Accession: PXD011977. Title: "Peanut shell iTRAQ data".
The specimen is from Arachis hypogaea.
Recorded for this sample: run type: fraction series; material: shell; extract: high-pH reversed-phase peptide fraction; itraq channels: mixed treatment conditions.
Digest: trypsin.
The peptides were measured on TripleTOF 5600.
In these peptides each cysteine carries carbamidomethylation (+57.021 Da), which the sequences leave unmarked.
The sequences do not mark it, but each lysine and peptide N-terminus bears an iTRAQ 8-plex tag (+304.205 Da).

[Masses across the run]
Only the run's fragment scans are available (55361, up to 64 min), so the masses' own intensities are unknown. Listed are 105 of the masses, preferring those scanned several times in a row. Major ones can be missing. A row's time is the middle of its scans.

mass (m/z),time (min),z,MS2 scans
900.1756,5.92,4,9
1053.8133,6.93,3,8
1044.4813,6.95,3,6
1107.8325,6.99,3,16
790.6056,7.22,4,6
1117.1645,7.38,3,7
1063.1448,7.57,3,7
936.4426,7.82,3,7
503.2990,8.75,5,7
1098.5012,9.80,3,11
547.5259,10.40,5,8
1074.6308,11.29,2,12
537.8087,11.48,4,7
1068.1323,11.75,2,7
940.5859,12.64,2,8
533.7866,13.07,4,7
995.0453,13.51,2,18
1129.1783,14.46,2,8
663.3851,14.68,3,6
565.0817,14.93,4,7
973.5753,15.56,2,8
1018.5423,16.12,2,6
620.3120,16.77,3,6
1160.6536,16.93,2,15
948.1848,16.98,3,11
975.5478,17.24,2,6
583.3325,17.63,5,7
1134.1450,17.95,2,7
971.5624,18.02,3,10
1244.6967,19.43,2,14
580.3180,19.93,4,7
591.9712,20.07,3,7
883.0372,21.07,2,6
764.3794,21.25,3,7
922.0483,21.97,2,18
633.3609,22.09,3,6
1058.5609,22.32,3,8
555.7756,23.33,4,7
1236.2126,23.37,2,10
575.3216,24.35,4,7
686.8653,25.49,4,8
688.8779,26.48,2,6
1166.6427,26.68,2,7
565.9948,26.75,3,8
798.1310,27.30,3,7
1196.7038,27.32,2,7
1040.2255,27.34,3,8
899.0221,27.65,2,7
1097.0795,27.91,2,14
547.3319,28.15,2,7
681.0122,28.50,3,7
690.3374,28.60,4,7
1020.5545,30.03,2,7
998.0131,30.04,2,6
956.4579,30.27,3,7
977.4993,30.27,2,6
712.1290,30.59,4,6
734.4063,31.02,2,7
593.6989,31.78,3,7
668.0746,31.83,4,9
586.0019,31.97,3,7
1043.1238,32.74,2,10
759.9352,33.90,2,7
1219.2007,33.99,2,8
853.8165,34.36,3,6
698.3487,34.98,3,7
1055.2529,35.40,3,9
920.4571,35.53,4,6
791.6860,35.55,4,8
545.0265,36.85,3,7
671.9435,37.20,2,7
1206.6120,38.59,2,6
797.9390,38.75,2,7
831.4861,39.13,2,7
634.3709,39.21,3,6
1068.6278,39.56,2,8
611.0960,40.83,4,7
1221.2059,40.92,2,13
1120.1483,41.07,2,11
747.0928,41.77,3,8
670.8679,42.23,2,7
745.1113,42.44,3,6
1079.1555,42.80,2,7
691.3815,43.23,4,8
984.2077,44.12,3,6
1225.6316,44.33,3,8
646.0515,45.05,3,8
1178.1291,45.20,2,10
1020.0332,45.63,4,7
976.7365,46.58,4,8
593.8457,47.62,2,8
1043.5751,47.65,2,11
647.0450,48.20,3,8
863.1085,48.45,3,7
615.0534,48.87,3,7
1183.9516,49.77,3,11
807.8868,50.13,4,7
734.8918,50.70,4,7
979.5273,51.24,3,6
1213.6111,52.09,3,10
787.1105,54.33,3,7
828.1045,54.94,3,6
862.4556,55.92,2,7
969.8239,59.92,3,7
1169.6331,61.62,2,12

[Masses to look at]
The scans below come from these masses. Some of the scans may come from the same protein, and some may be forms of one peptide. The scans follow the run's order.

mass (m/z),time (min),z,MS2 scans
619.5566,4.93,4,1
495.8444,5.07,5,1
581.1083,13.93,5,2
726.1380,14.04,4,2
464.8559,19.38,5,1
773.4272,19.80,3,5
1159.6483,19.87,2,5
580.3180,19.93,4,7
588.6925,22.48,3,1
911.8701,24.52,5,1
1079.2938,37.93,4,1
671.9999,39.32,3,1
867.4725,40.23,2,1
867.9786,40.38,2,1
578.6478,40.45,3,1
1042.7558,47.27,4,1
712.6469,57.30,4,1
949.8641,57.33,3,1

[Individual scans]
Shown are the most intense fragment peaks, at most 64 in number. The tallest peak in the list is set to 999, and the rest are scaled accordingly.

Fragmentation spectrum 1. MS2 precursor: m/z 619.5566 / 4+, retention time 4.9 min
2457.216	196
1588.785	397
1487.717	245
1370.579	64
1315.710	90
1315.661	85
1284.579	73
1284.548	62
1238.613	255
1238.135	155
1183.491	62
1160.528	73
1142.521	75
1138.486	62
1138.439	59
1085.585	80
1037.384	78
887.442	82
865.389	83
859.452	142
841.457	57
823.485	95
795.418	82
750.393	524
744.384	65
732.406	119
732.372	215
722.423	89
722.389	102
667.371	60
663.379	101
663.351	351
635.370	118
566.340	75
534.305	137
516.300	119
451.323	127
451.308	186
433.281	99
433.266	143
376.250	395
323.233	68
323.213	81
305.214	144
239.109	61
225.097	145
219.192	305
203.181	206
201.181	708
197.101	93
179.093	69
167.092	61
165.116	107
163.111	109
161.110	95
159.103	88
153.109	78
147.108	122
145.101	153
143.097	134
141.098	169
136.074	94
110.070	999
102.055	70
Match: AGTESHTGDTEFDRTDK
Assignment confidence: confident
Other possibilities: -
Source protein: 60S ribosomal protein (Ahy_B09g099332, A0A444XTM3)
Peak identities: 102.055 is imm(E), 110.070 is imm(H), 197.101 is int. SH-CO, 225.097 is int. SH, 239.109 is int. HT, 376.250 is b1, 433.266 is b2, 451.323 is y1, 516.300 is b3-H2O, 534.305 is b3, 566.340 is y2, 663.351 is b4, 722.389 is a5, 732.372 is b5-H2O, 750.393 is b5, 823.485 is y4, 859.452 is a6, 887.442 is b6, 1085.585 is y6, 1142.521 is b9-H2O, 1160.528 is b9, 1315.661 is y8, 1487.717 is y10, 1588.785 is y11

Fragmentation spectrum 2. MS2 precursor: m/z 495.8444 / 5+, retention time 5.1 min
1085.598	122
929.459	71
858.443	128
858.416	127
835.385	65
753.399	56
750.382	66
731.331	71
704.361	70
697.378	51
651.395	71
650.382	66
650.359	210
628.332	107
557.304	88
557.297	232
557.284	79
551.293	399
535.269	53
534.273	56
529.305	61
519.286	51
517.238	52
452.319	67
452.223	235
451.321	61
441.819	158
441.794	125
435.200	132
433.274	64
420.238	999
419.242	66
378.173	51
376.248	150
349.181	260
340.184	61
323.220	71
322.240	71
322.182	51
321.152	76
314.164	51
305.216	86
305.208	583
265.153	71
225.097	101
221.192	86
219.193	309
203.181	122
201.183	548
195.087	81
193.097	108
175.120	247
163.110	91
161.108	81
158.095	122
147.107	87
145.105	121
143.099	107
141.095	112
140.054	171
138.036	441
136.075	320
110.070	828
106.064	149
The same neutral mass as scan 1, at another charge and at about the same time. Shared peaks include scan 1's b2, y1 and y6.
Match: AGTESHTGDTEFDRTDK
Assignment confidence: probable
Other possibilities: -
Source protein: 60S ribosomal protein (Ahy_B09g099332, A0A444XTM3)
Peak identities: 110.070 is imm(H), 305.216 is cleaved tag, 433.274 is b2, 451.321 is y1, 1085.598 is y6

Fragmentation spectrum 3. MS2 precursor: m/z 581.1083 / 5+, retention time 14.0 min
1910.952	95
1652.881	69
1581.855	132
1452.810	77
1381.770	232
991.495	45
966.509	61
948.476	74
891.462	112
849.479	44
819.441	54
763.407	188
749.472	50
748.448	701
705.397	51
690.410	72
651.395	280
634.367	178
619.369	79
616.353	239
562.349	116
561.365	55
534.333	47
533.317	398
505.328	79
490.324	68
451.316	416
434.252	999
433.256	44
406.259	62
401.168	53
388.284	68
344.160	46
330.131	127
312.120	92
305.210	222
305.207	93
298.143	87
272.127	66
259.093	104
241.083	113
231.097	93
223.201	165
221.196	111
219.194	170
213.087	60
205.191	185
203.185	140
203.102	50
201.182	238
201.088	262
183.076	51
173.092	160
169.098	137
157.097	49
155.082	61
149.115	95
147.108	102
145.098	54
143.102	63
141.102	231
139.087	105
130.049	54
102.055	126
Match: EVTEEGKAEAEEAATPAEK
Assignment confidence: confident
Other possibilities: -
Source protein: Uncharacterized protein (Ahy_A01g000719, A0A445EL02)
Peak identities: 102.055 is imm(E), 141.102 is int. PA-CO, 155.082 is int. AT-H2O, 169.098 is int. PA, 173.092 is int. AT, 203.102 is int. TE-CO, 213.087 is int. TE-H2O, 231.097 is int. TE, 305.210 is cleaved tag, 406.259 is a1, 434.252 is b1, 451.316 is y1, 490.324 is int. GK, 505.328 is a2, 533.317 is b2, 561.365 is int. GKA, 562.349 is y2-H2O, 616.353 is b3-H2O, 619.369 is int. EGK, 634.367 is b3, 651.395 is y3, 748.448 is y4, 763.407 is b4, 849.479 is y5, 891.462 is b11 2+, 991.495 is b13 2+, 1381.770 is b7, 1452.810 is b8, 1581.855 is b9, 1652.881 is b10, 1910.952 is b12

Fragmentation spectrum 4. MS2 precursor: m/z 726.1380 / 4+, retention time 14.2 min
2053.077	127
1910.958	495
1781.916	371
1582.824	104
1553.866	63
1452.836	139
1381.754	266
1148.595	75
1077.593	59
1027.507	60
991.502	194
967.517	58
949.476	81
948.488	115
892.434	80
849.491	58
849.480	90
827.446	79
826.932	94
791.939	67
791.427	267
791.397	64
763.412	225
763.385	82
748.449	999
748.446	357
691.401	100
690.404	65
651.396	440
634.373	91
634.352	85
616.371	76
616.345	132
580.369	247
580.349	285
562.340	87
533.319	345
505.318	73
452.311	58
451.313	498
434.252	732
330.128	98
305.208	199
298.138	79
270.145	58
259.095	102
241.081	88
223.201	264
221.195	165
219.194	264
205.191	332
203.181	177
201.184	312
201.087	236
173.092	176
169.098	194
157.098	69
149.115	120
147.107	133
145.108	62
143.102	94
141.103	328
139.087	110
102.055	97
Same neutral mass as scan 3, at another charge and at about the same time. Recurring here: that scan's b7, b8, b12, b13 2+, y1, y3, y4 and y5.
Match: EVTEEGKAEAEEAATPAEK
Assignment confidence: confident
Other possibilities: -
Source protein: Uncharacterized protein (Ahy_A01g000719, A0A445EL02)
Peak identities: 102.055 is imm(E), 141.103 is int. PA-CO, 169.098 is int. PA, 173.092 is int. AT, 201.087 is int. AE, 270.145 is int. ATP, 298.138 is int. PAE, 305.208 is cleaved tag, 330.128 is int. EAE, 434.252 is b1, 451.313 is y1, 505.318 is a2, 533.319 is b2, 562.340 is y2-H2O, 580.369 is y2, 616.371 is b3-H2O, 634.373 is b3, 651.396 is y3, 690.404 is int. EGKA, 691.401 is b7 2+, 748.449 is y4, 763.412 is b4, 791.427 is b9 2+, 826.932 is b10 2+, 849.491 is y5, 949.476 is b6, 991.502 is b13 2+, 1381.754 is b7, 1452.836 is b8, 1781.916 is b11, 1910.958 is b12, 2053.077 is b14

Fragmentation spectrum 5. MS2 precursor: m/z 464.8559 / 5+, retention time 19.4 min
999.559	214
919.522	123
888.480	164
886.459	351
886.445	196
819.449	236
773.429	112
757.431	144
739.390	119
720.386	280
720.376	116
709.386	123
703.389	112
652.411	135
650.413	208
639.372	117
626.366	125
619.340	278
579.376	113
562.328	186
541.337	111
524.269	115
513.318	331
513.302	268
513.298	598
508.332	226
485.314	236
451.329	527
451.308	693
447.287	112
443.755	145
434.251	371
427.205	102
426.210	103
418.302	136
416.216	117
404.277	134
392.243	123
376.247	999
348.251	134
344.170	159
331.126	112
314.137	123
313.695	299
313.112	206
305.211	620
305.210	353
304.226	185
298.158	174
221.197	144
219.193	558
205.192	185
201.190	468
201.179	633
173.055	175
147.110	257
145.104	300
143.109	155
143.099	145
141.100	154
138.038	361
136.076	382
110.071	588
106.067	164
Match: AHLMEIQVN(+0.98)GGTIAQK as its M+1 isotope
Assignment confidence: possible
Other possibilities: AHLMEIQ(+0.98)VN(+0.98)GGTIAQK (unlikely); AHIMEIQ(+0.98)VN(+0.98)GGTIAQK (unlikely)
Source protein: 60S ribosomal protein (Ahy_B09g099332, A0A444XTM3)
Peak identities (first sequence): 110.071 is imm(H), 305.211 is cleaved tag, 313.695 is b3 2+, 348.251 is a1, 376.247 is b1, 451.308 is y1, 485.314 is a2, 513.302 is b2, 579.376 is y2, 650.413 is y3, 757.431 is b4, 773.429 is y12-NH3 2+, 886.459 is b5, 999.559 is b6

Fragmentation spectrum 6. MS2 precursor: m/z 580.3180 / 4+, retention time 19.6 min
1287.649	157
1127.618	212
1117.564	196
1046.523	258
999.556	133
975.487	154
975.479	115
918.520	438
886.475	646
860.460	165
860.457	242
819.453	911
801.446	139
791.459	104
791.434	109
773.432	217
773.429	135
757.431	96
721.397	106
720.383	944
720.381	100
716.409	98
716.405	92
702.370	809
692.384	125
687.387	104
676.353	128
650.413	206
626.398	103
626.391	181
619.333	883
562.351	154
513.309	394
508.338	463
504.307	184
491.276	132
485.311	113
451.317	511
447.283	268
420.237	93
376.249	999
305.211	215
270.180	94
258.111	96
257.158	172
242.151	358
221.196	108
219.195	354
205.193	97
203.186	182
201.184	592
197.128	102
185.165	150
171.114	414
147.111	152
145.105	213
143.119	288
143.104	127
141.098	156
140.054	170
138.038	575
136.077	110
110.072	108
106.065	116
Match: AHIMEIQVNGGTIAQK
Assignment confidence: likely
Other possibilities: AHLMEIQVNGGTIAQK (unlikely)
The I/L forms fit the peaks equally well.
Source protein: 60S ribosomal protein (Ahy_B09g099332, A0A444XTM3)
Peak identities (first sequence): 110.072 is imm(H), 257.158 is b2 2+, 305.211 is cleaved tag, 376.249 is b1, 451.317 is y1, 485.311 is a2, 491.276 is b6-H2O 2+, 513.309 is b2, 562.351 is y2-NH3, 626.391 is b3, 650.413 is y3, 757.431 is b4, 886.475 is b5, 999.556 is b6, 1127.618 is b7

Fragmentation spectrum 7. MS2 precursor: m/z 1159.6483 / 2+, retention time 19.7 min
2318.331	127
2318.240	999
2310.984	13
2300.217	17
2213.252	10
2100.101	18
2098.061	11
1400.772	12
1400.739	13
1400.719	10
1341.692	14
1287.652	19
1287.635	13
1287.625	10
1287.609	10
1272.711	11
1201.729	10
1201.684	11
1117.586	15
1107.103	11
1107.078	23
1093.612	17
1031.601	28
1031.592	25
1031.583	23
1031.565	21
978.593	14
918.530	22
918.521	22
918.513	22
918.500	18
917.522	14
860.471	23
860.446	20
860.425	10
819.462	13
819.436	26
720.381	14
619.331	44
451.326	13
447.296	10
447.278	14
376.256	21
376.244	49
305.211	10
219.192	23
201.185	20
Match: AHIMEIQVNGGTIAQK
Assignment confidence: possible
Other possibilities: AHLMEIQVNGGTIAQK (unlikely)
The I/L forms fit the peaks equally well.
Source protein: 60S ribosomal protein (Ahy_B09g099332, A0A444XTM3), if the peptide is right
Peak identities (first sequence): 305.211 is cleaved tag, 376.244 is b1, 451.326 is y1, 978.593 is y7

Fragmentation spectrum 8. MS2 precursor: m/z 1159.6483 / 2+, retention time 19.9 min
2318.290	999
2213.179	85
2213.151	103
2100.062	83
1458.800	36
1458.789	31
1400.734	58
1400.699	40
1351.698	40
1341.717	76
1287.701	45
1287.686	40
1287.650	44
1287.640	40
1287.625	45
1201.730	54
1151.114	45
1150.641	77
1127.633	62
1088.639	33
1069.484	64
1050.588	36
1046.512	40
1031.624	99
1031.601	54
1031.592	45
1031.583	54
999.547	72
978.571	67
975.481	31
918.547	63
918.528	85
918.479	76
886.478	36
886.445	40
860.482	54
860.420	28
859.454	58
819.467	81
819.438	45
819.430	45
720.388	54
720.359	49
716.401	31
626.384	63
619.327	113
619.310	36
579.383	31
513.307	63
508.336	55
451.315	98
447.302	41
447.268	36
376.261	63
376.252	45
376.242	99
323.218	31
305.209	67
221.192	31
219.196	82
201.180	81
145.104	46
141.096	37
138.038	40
Match: AHIMEIQVNGGTIAQK
Assignment confidence: possible
Other possibilities: AHLMEIQVNGGTIAQK (unlikely)
The I/L forms fit the peaks equally well.
Source protein: 60S ribosomal protein (Ahy_B09g099332, A0A444XTM3)
Peak identities (first sequence): 305.209 is cleaved tag, 376.252 is b1, 451.315 is y1, 513.307 is b2, 579.383 is y2, 626.384 is b3, 886.478 is b5, 978.571 is y7, 999.547 is b6, 1127.633 is b7, 1150.641 is parent-H2O 2+, 2318.290 is parent

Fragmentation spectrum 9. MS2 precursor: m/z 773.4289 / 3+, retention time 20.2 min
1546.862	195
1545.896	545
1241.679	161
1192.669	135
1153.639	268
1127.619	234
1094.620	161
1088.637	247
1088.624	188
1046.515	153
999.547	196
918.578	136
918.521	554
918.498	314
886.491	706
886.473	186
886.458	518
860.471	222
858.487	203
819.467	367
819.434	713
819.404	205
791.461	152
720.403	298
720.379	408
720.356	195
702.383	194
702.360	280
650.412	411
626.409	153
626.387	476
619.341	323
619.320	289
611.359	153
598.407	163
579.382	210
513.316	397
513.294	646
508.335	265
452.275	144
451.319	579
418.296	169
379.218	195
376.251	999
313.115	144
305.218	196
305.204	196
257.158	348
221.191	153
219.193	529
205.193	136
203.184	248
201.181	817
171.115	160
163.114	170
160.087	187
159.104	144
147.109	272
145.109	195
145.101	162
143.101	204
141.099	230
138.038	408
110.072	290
Match: AHIMEIQVNGGTIAQK
Assignment confidence: likely
Other possibilities: AHLMEIQVNGGTIAQK (unlikely)
The I/L forms fit the peaks equally well.
Source protein: 60S ribosomal protein (Ahy_B09g099332, A0A444XTM3)
Peak identities (first sequence): 110.072 is imm(H), 257.158 is b2 2+, 376.251 is b1, 379.218 is b4 2+, 451.319 is y1, 452.275 is y6-H2O 2+, 513.316 is b2, 579.382 is y2, 598.407 is a3, 626.387 is b3, 650.412 is y3, 858.487 is a5, 886.473 is b5, 999.547 is b6, 1127.619 is b7

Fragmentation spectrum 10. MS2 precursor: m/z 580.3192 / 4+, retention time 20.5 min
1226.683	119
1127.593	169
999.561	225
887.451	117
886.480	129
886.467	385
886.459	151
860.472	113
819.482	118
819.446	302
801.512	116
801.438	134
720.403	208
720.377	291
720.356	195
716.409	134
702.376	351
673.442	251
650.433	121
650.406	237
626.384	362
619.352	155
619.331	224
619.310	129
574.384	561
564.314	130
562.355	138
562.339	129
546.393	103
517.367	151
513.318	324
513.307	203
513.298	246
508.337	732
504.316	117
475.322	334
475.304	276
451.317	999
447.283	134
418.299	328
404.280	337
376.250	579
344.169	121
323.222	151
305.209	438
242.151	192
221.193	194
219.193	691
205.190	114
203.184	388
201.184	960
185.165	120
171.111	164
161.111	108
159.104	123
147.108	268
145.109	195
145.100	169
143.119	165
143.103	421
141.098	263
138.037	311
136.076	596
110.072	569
Match: AHIMEIQVNGGTIAQK
Assignment confidence: likely
Other possibilities: AHLMEIQVNGGTIAQK (unlikely)
The I/L forms fit the peaks equally well.
Source protein: 60S ribosomal protein (Ahy_B09g099332, A0A444XTM3)
Peak identities (first sequence): 110.072 is imm(H), 305.209 is cleaved tag, 376.250 is b1, 451.317 is y1, 513.307 is b2, 562.355 is y2-NH3, 564.314 is b7 2+, 626.384 is b3, 650.406 is y3, 886.480 is b5, 999.561 is b6, 1226.683 is b8

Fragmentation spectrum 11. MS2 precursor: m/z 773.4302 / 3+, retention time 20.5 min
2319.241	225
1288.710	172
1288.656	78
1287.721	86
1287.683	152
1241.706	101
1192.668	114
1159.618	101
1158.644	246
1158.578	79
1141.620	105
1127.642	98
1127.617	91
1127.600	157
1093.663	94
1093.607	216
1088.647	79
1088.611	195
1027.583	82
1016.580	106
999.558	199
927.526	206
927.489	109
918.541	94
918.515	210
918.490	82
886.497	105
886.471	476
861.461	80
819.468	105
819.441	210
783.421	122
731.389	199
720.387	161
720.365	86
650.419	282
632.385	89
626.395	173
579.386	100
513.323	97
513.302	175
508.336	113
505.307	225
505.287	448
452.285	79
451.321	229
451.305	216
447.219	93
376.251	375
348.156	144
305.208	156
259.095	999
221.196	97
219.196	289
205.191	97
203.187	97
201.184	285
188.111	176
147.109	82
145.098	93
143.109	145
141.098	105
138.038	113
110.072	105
Match: AHIMEIQVNGGTIAQK
Assignment confidence: likely
Other possibilities: AHLMEIQVNGGTIAQK (unlikely)
The I/L forms fit the peaks equally well.
Source protein: 60S ribosomal protein (Ahy_B09g099332, A0A444XTM3)
Peak identities (first sequence): 110.072 is imm(H), 376.251 is b1, 451.321 is y1, 452.285 is y6-H2O 2+, 513.302 is b2, 579.386 is y2, 626.395 is b3, 650.419 is y3, 861.461 is b14-H2O 2+, 886.471 is b5, 999.558 is b6, 1127.617 is b7

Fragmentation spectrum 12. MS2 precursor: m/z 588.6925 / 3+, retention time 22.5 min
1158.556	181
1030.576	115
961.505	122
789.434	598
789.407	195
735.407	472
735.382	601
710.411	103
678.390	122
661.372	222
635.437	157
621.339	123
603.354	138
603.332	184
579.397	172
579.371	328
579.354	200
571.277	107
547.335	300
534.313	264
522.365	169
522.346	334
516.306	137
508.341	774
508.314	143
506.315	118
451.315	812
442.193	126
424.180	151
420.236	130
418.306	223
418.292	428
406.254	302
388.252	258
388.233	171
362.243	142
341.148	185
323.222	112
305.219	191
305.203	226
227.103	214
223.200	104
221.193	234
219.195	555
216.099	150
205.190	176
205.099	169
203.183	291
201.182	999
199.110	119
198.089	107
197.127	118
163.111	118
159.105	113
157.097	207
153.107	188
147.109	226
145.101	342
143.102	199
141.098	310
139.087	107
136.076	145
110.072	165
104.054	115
Match: LENQIQVIAK
Assignment confidence: confident
Other possibilities: -
Source protein: dolichyl-phosphate beta-glucosyltransferase (Ahy_A04g017159, A0A445DA79)
Peak identities: 418.292 is b1, 451.315 is y1, 522.346 is y2, 547.335 is b2, 635.437 is y3, 661.372 is b3, 789.434 is b4, 1030.576 is b6

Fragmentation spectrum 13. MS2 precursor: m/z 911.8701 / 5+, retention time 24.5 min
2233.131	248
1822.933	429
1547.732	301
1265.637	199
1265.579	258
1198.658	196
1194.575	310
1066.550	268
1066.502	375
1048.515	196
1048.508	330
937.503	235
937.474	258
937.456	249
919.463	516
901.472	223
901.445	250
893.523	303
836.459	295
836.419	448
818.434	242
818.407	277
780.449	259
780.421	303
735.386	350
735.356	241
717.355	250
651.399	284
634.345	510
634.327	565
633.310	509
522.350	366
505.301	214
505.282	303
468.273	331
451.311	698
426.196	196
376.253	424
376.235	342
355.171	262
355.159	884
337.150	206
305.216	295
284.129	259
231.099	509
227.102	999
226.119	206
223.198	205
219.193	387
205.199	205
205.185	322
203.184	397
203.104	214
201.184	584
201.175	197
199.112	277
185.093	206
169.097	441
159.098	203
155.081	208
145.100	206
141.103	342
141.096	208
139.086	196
Match: AEETTTEQAATEAPAPEQPATEEAKEETIIEEAK
Assignment confidence: probable
Other possibilities: -
Source protein: Uncharacterized protein (Ahy_A01g000719, A0A445EL02)
Peak identities: 337.150 is int. PEQ-H2O, 355.159 is int. PEQ, 376.253 is b1, 426.196 is int. APEQ, 451.311 is y1, 505.301 is b2, 522.350 is y2, 634.327 is b3, 651.399 is y3, 735.386 is b4, 780.449 is y4, 818.407 is b5-H2O, 836.419 is b5, 893.523 is y5, 919.463 is b6-H2O, 937.474 is b6, 1048.508 is b7-H2O, 1066.502 is b7, 1194.575 is b8, 1198.658 is y16 2+, 1265.637 is b9, 1822.933 is b29-H2O 2+

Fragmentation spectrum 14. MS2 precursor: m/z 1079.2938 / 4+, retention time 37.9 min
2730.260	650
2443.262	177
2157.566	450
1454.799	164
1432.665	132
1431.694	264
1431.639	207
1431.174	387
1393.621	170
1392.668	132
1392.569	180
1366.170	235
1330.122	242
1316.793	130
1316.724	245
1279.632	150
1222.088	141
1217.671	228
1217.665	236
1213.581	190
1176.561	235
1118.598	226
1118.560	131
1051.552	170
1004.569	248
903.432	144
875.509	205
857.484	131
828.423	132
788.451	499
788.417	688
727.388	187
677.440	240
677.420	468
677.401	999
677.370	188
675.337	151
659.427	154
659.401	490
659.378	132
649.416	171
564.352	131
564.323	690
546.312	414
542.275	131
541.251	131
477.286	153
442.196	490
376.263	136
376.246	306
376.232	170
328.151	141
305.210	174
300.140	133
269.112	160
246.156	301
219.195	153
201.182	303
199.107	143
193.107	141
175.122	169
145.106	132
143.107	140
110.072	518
Match: ATSIPTENVVHMATDQVNIRPVEDSEWSDIQATEAR
Assignment confidence: probable
Other possibilities: -
Source protein: PH domain-containing protein (Ahy_A07g031422, A0A445C3S4)
Peak identities: 110.072 is imm(H), 199.107 is int. PT, 246.156 is y2, 305.210 is cleaved tag, 328.151 is int. PTE, 376.246 is b1, 477.286 is b2, 546.312 is b3-H2O, 564.323 is b3, 649.416 is a4, 659.401 is b4-H2O, 675.337 is y6, 677.420 is b4, 727.388 is b11 2+, 788.417 is y7, 828.423 is b13 2+, 857.484 is b6-H2O, 875.509 is b6, 903.432 is y8, 1004.569 is b7, 1118.598 is b8, 1176.561 is y10, 1213.581 is y21-NH3 2+, 1217.665 is b9, 1222.088 is y21 2+, 1279.632 is y22 2+, 1316.724 is b10, 1330.122 is y23 2+, 1431.174 is y25 2+, 2157.566 is parent 2+, 2730.260 is y24

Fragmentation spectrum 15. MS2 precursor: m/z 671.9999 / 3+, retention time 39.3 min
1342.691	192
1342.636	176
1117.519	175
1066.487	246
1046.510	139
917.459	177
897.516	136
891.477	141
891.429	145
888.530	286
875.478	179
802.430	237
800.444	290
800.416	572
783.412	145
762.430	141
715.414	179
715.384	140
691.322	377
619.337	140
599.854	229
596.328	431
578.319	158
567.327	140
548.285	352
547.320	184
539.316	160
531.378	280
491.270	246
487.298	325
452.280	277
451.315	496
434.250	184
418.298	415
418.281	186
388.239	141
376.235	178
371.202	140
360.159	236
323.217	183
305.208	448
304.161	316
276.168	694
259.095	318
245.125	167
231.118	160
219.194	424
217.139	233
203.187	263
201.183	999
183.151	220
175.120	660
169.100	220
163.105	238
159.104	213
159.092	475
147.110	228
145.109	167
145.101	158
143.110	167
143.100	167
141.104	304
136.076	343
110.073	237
Match: FSGFGPAEDEWVNVR
Assignment confidence: confident
Other possibilities: -
Source protein: Homeobox domain-containing protein (Ahy_A08g040311, A0A445BYT6)
Peak identities: 159.092 is imm(W), 175.120 is y1, 371.202 is y3-NH3, 452.280 is b1, 487.298 is y4, 539.316 is b2, 578.319 is b3-H2O, 596.328 is b3, 800.416 is b5, 802.430 is y6, 917.459 is y7, 1046.510 is y8, 1117.519 is y9

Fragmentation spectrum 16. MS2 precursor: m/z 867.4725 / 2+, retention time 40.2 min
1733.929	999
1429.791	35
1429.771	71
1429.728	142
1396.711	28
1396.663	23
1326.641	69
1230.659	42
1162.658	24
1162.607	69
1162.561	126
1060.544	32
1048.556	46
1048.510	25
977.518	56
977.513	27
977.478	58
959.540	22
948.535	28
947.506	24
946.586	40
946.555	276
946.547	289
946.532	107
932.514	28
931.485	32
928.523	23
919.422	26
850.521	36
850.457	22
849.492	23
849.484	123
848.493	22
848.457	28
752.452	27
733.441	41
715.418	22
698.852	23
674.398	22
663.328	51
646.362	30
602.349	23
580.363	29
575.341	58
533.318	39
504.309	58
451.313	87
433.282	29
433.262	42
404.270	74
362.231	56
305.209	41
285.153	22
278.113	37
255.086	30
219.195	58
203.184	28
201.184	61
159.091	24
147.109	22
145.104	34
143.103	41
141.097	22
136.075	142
Match: GAAAVEGVEATLWR
Assignment confidence: probable
Other possibilities: -
Source protein: NAD(P)H dehydrogenase (quinone) (Ahy_B07g086874, A0A444YAS4)
Peak identities: 159.091 is imm(W), 305.209 is cleaved tag, 362.231 is b1, 433.262 is b2, 504.309 is b3, 575.341 is b4, 646.362 is y5, 674.398 is b5, 931.485 is y8, 959.540 is b8, 1060.544 is y9, 1230.659 is y11, 1733.929 is parent

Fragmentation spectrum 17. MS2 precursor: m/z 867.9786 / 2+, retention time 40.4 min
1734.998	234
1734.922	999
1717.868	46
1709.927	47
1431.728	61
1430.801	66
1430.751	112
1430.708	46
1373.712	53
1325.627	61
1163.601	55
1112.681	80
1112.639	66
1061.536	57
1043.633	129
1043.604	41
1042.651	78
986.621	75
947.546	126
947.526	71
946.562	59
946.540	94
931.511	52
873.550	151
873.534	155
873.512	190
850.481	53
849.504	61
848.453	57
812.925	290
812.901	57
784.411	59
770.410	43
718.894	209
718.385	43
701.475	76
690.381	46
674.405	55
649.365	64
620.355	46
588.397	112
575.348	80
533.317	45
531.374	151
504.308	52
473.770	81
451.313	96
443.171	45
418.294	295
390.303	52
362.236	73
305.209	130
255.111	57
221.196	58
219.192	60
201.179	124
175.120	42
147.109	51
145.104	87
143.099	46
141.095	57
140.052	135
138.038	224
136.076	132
Match: GAAAVEGVEATLWR as its M+1 isotope
Assignment confidence: likely
Other possibilities: -
Source protein: NAD(P)H dehydrogenase (quinone) (Ahy_B07g086874, A0A444YAS4), if the peptide is right
Peak identities: 175.120 is y1, 362.236 is b1, 504.308 is b3, 575.348 is b4, 674.405 is b5, 931.511 is y8

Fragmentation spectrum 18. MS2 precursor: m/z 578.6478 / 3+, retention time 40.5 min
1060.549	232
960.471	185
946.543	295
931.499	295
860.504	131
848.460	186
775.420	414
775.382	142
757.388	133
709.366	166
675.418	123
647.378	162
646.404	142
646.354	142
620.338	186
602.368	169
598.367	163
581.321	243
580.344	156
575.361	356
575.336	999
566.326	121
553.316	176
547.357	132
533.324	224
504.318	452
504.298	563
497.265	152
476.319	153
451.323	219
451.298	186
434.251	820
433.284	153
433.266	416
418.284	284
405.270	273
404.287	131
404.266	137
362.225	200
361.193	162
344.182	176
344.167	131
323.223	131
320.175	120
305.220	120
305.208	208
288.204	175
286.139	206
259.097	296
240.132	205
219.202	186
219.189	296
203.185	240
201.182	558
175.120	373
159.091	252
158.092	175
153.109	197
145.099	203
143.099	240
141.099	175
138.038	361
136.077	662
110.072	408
Same neutral mass as scan 16, at another charge and at about the same time. The peaks in common include scan 16's b2, b3, b4, y5, y8 and y9.
Match: GAAAVEGVEATLWR
Assignment confidence: confident
Other possibilities: -
Source protein: NAD(P)H dehydrogenase (quinone) (Ahy_B07g086874, A0A444YAS4)
Peak identities: 158.092 is y1-NH3, 159.091 is imm(W), 175.120 is y1, 286.139 is int. VEG, 344.167 is y2-NH3, 361.193 is y2, 405.270 is a2, 433.266 is b2, 476.319 is a3, 504.318 is b3, 575.336 is b4, 646.354 is y5, 757.388 is y6-H2O, 775.420 is y6, 931.499 is y8, 1060.549 is y9

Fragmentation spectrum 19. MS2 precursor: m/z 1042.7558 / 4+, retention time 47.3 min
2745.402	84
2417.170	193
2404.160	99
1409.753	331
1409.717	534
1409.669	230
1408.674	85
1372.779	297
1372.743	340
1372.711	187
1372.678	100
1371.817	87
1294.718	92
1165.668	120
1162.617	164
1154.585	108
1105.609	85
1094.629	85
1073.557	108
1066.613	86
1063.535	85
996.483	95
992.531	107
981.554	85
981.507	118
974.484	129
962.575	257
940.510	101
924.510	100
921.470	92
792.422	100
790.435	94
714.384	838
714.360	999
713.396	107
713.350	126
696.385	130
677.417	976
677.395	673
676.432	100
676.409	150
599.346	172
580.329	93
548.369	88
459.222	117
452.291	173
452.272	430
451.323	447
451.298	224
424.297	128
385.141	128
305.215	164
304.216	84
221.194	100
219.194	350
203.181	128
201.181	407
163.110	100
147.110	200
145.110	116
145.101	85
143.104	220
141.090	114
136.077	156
Match: no reliable match

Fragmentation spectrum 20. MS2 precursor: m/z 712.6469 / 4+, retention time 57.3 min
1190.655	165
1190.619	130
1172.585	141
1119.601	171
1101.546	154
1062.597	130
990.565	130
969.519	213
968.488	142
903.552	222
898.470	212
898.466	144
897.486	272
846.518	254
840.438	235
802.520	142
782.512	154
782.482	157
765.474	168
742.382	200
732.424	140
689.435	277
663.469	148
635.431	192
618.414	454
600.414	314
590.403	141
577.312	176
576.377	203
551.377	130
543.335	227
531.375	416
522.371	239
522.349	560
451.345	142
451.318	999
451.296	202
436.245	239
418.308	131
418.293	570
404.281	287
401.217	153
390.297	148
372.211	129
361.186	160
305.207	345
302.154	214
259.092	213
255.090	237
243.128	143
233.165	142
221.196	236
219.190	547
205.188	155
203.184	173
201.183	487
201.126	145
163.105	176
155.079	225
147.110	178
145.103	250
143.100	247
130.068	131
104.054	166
Match: ILSIDGSEAMSSPGFVGLFLAK
Assignment confidence: confident
Other possibilities: -
Source protein: Uncharacterized protein (Ahy_A08g039110, A0A445BV90)
Peak identities: 104.054 is imm(M), 361.186 is int. GFVG, 390.297 is a1, 401.217 is int. PGFV, 418.293 is b1, 451.318 is y1, 522.349 is y2, 531.375 is b2, 590.403 is a3, 618.414 is b3, 635.431 is y3, 765.474 is y4-NH3, 782.512 is y4, 846.518 is b5, 903.552 is b6, 990.565 is b7, 1119.601 is b8, 1190.655 is b9

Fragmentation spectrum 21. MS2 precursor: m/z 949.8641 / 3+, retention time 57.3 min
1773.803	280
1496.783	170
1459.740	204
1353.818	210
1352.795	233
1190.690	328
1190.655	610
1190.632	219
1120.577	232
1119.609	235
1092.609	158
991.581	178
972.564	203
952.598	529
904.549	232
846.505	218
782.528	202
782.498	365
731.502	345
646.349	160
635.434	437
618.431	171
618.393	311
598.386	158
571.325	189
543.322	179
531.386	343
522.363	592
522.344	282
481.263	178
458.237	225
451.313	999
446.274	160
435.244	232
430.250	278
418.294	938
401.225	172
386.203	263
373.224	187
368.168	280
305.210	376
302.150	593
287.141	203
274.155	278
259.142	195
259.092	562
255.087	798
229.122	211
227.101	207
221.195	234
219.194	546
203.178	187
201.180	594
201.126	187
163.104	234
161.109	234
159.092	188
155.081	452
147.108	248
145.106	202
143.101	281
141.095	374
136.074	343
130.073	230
The same neutral mass as scan 20, at another charge and at about the same time. Recurring here: that scan's b1, b2, b5, b8, b9, y1, y3 and y4.
Match: ILSIDGSEAMSSPGFVGLFLAK
Assignment confidence: probable
Other possibilities: -
Source protein: Uncharacterized protein (Ahy_A08g039110, A0A445BV90)
Peak identities: 302.150 is int. PGF, 305.210 is cleaved tag, 418.294 is b1, 451.313 is y1, 458.237 is int. PGFVG, 522.363 is y2, 531.386 is b2, 635.434 is y3, 731.502 is b4, 782.498 is y4, 846.505 is b5, 952.598 is y6, 972.564 is b7-H2O, 1119.609 is b8, 1190.655 is b9, 1352.795 is y10

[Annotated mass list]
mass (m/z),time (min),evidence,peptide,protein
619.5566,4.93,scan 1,AGTESHTGDTEFDRTDK,60S ribosomal protein (A0A444XTM3)
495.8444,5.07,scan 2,AGTESHTGDTEFDRTDK,60S ribosomal protein (A0A444XTM3)
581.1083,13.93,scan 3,EVTEEGKAEAEEAATPAEK,Uncharacterized protein (A0A445EL02)
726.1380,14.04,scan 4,EVTEEGKAEAEEAATPAEK,Uncharacterized protein (A0A445EL02)
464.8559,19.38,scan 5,AHLMEIQVN(+0.98)GGTIAQK as its M+1 isotope (I or L uncertain),60S ribosomal protein (A0A444XTM3)
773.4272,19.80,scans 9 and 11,AHIMEIQVNGGTIAQK (I or L uncertain),60S ribosomal protein (A0A444XTM3)
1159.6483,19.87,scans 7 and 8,AHIMEIQVNGGTIAQK (I or L uncertain),60S ribosomal protein (A0A444XTM3)
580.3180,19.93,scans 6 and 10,AHIMEIQVNGGTIAQK (I or L uncertain),60S ribosomal protein (A0A444XTM3)
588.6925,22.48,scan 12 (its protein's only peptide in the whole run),LENQIQVIAK,dolichyl-phosphate beta-glucosyltransferase (A0A445DA79) (rests on one peptide)
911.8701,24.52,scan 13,AEETTTEQAATEAPAPEQPATEEAKEETIIEEAK,Uncharacterized protein (A0A445EL02)
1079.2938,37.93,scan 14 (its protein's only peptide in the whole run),ATSIPTENVVHMATDQVNIRPVEDSEWSDIQATEAR,PH domain-containing protein (A0A445C3S4) (rests on one peptide)
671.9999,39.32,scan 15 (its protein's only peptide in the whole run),FSGFGPAEDEWVNVR,Homeobox domain-containing protein (A0A445BYT6) (rests on one peptide)
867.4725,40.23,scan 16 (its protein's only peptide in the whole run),GAAAVEGVEATLWR,NAD(P)H dehydrogenase (quinone) (A0A444YAS4) (rests on one peptide)
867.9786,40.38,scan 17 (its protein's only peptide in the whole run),GAAAVEGVEATLWR as its M+1 isotope (uncertain),"NAD(P)H dehydrogenase (quinone) (A0A444YAS4), if the peptide is right (rests on one peptide)"
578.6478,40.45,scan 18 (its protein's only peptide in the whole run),GAAAVEGVEATLWR,NAD(P)H dehydrogenase (quinone) (A0A444YAS4) (rests on one peptide)
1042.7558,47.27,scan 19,not assigned,-
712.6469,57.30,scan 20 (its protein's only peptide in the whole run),ILSIDGSEAMSSPGFVGLFLAK,Uncharacterized protein (A0A445BV90) (rests on one peptide)
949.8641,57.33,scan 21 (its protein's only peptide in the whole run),ILSIDGSEAMSSPGFVGLFLAK,Uncharacterized protein (A0A445BV90) (rests on one peptide)

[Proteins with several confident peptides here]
- Scans 1, 2, 5, 6, 8, 9, 10 and 11: 3 peptides of 60S ribosomal protein (Ahy_B09g099332, A0A444XTM3). These scans cover residues 179-194 and 291-307 of its 389 residues. Scan 7 may belong here too.
- Scans 3, 4 and 13: 2 peptides of Uncharacterized protein (Ahy_A01g000719, A0A445EL02). These scans cover residues 25-58 and 86-104 of its 161 residues.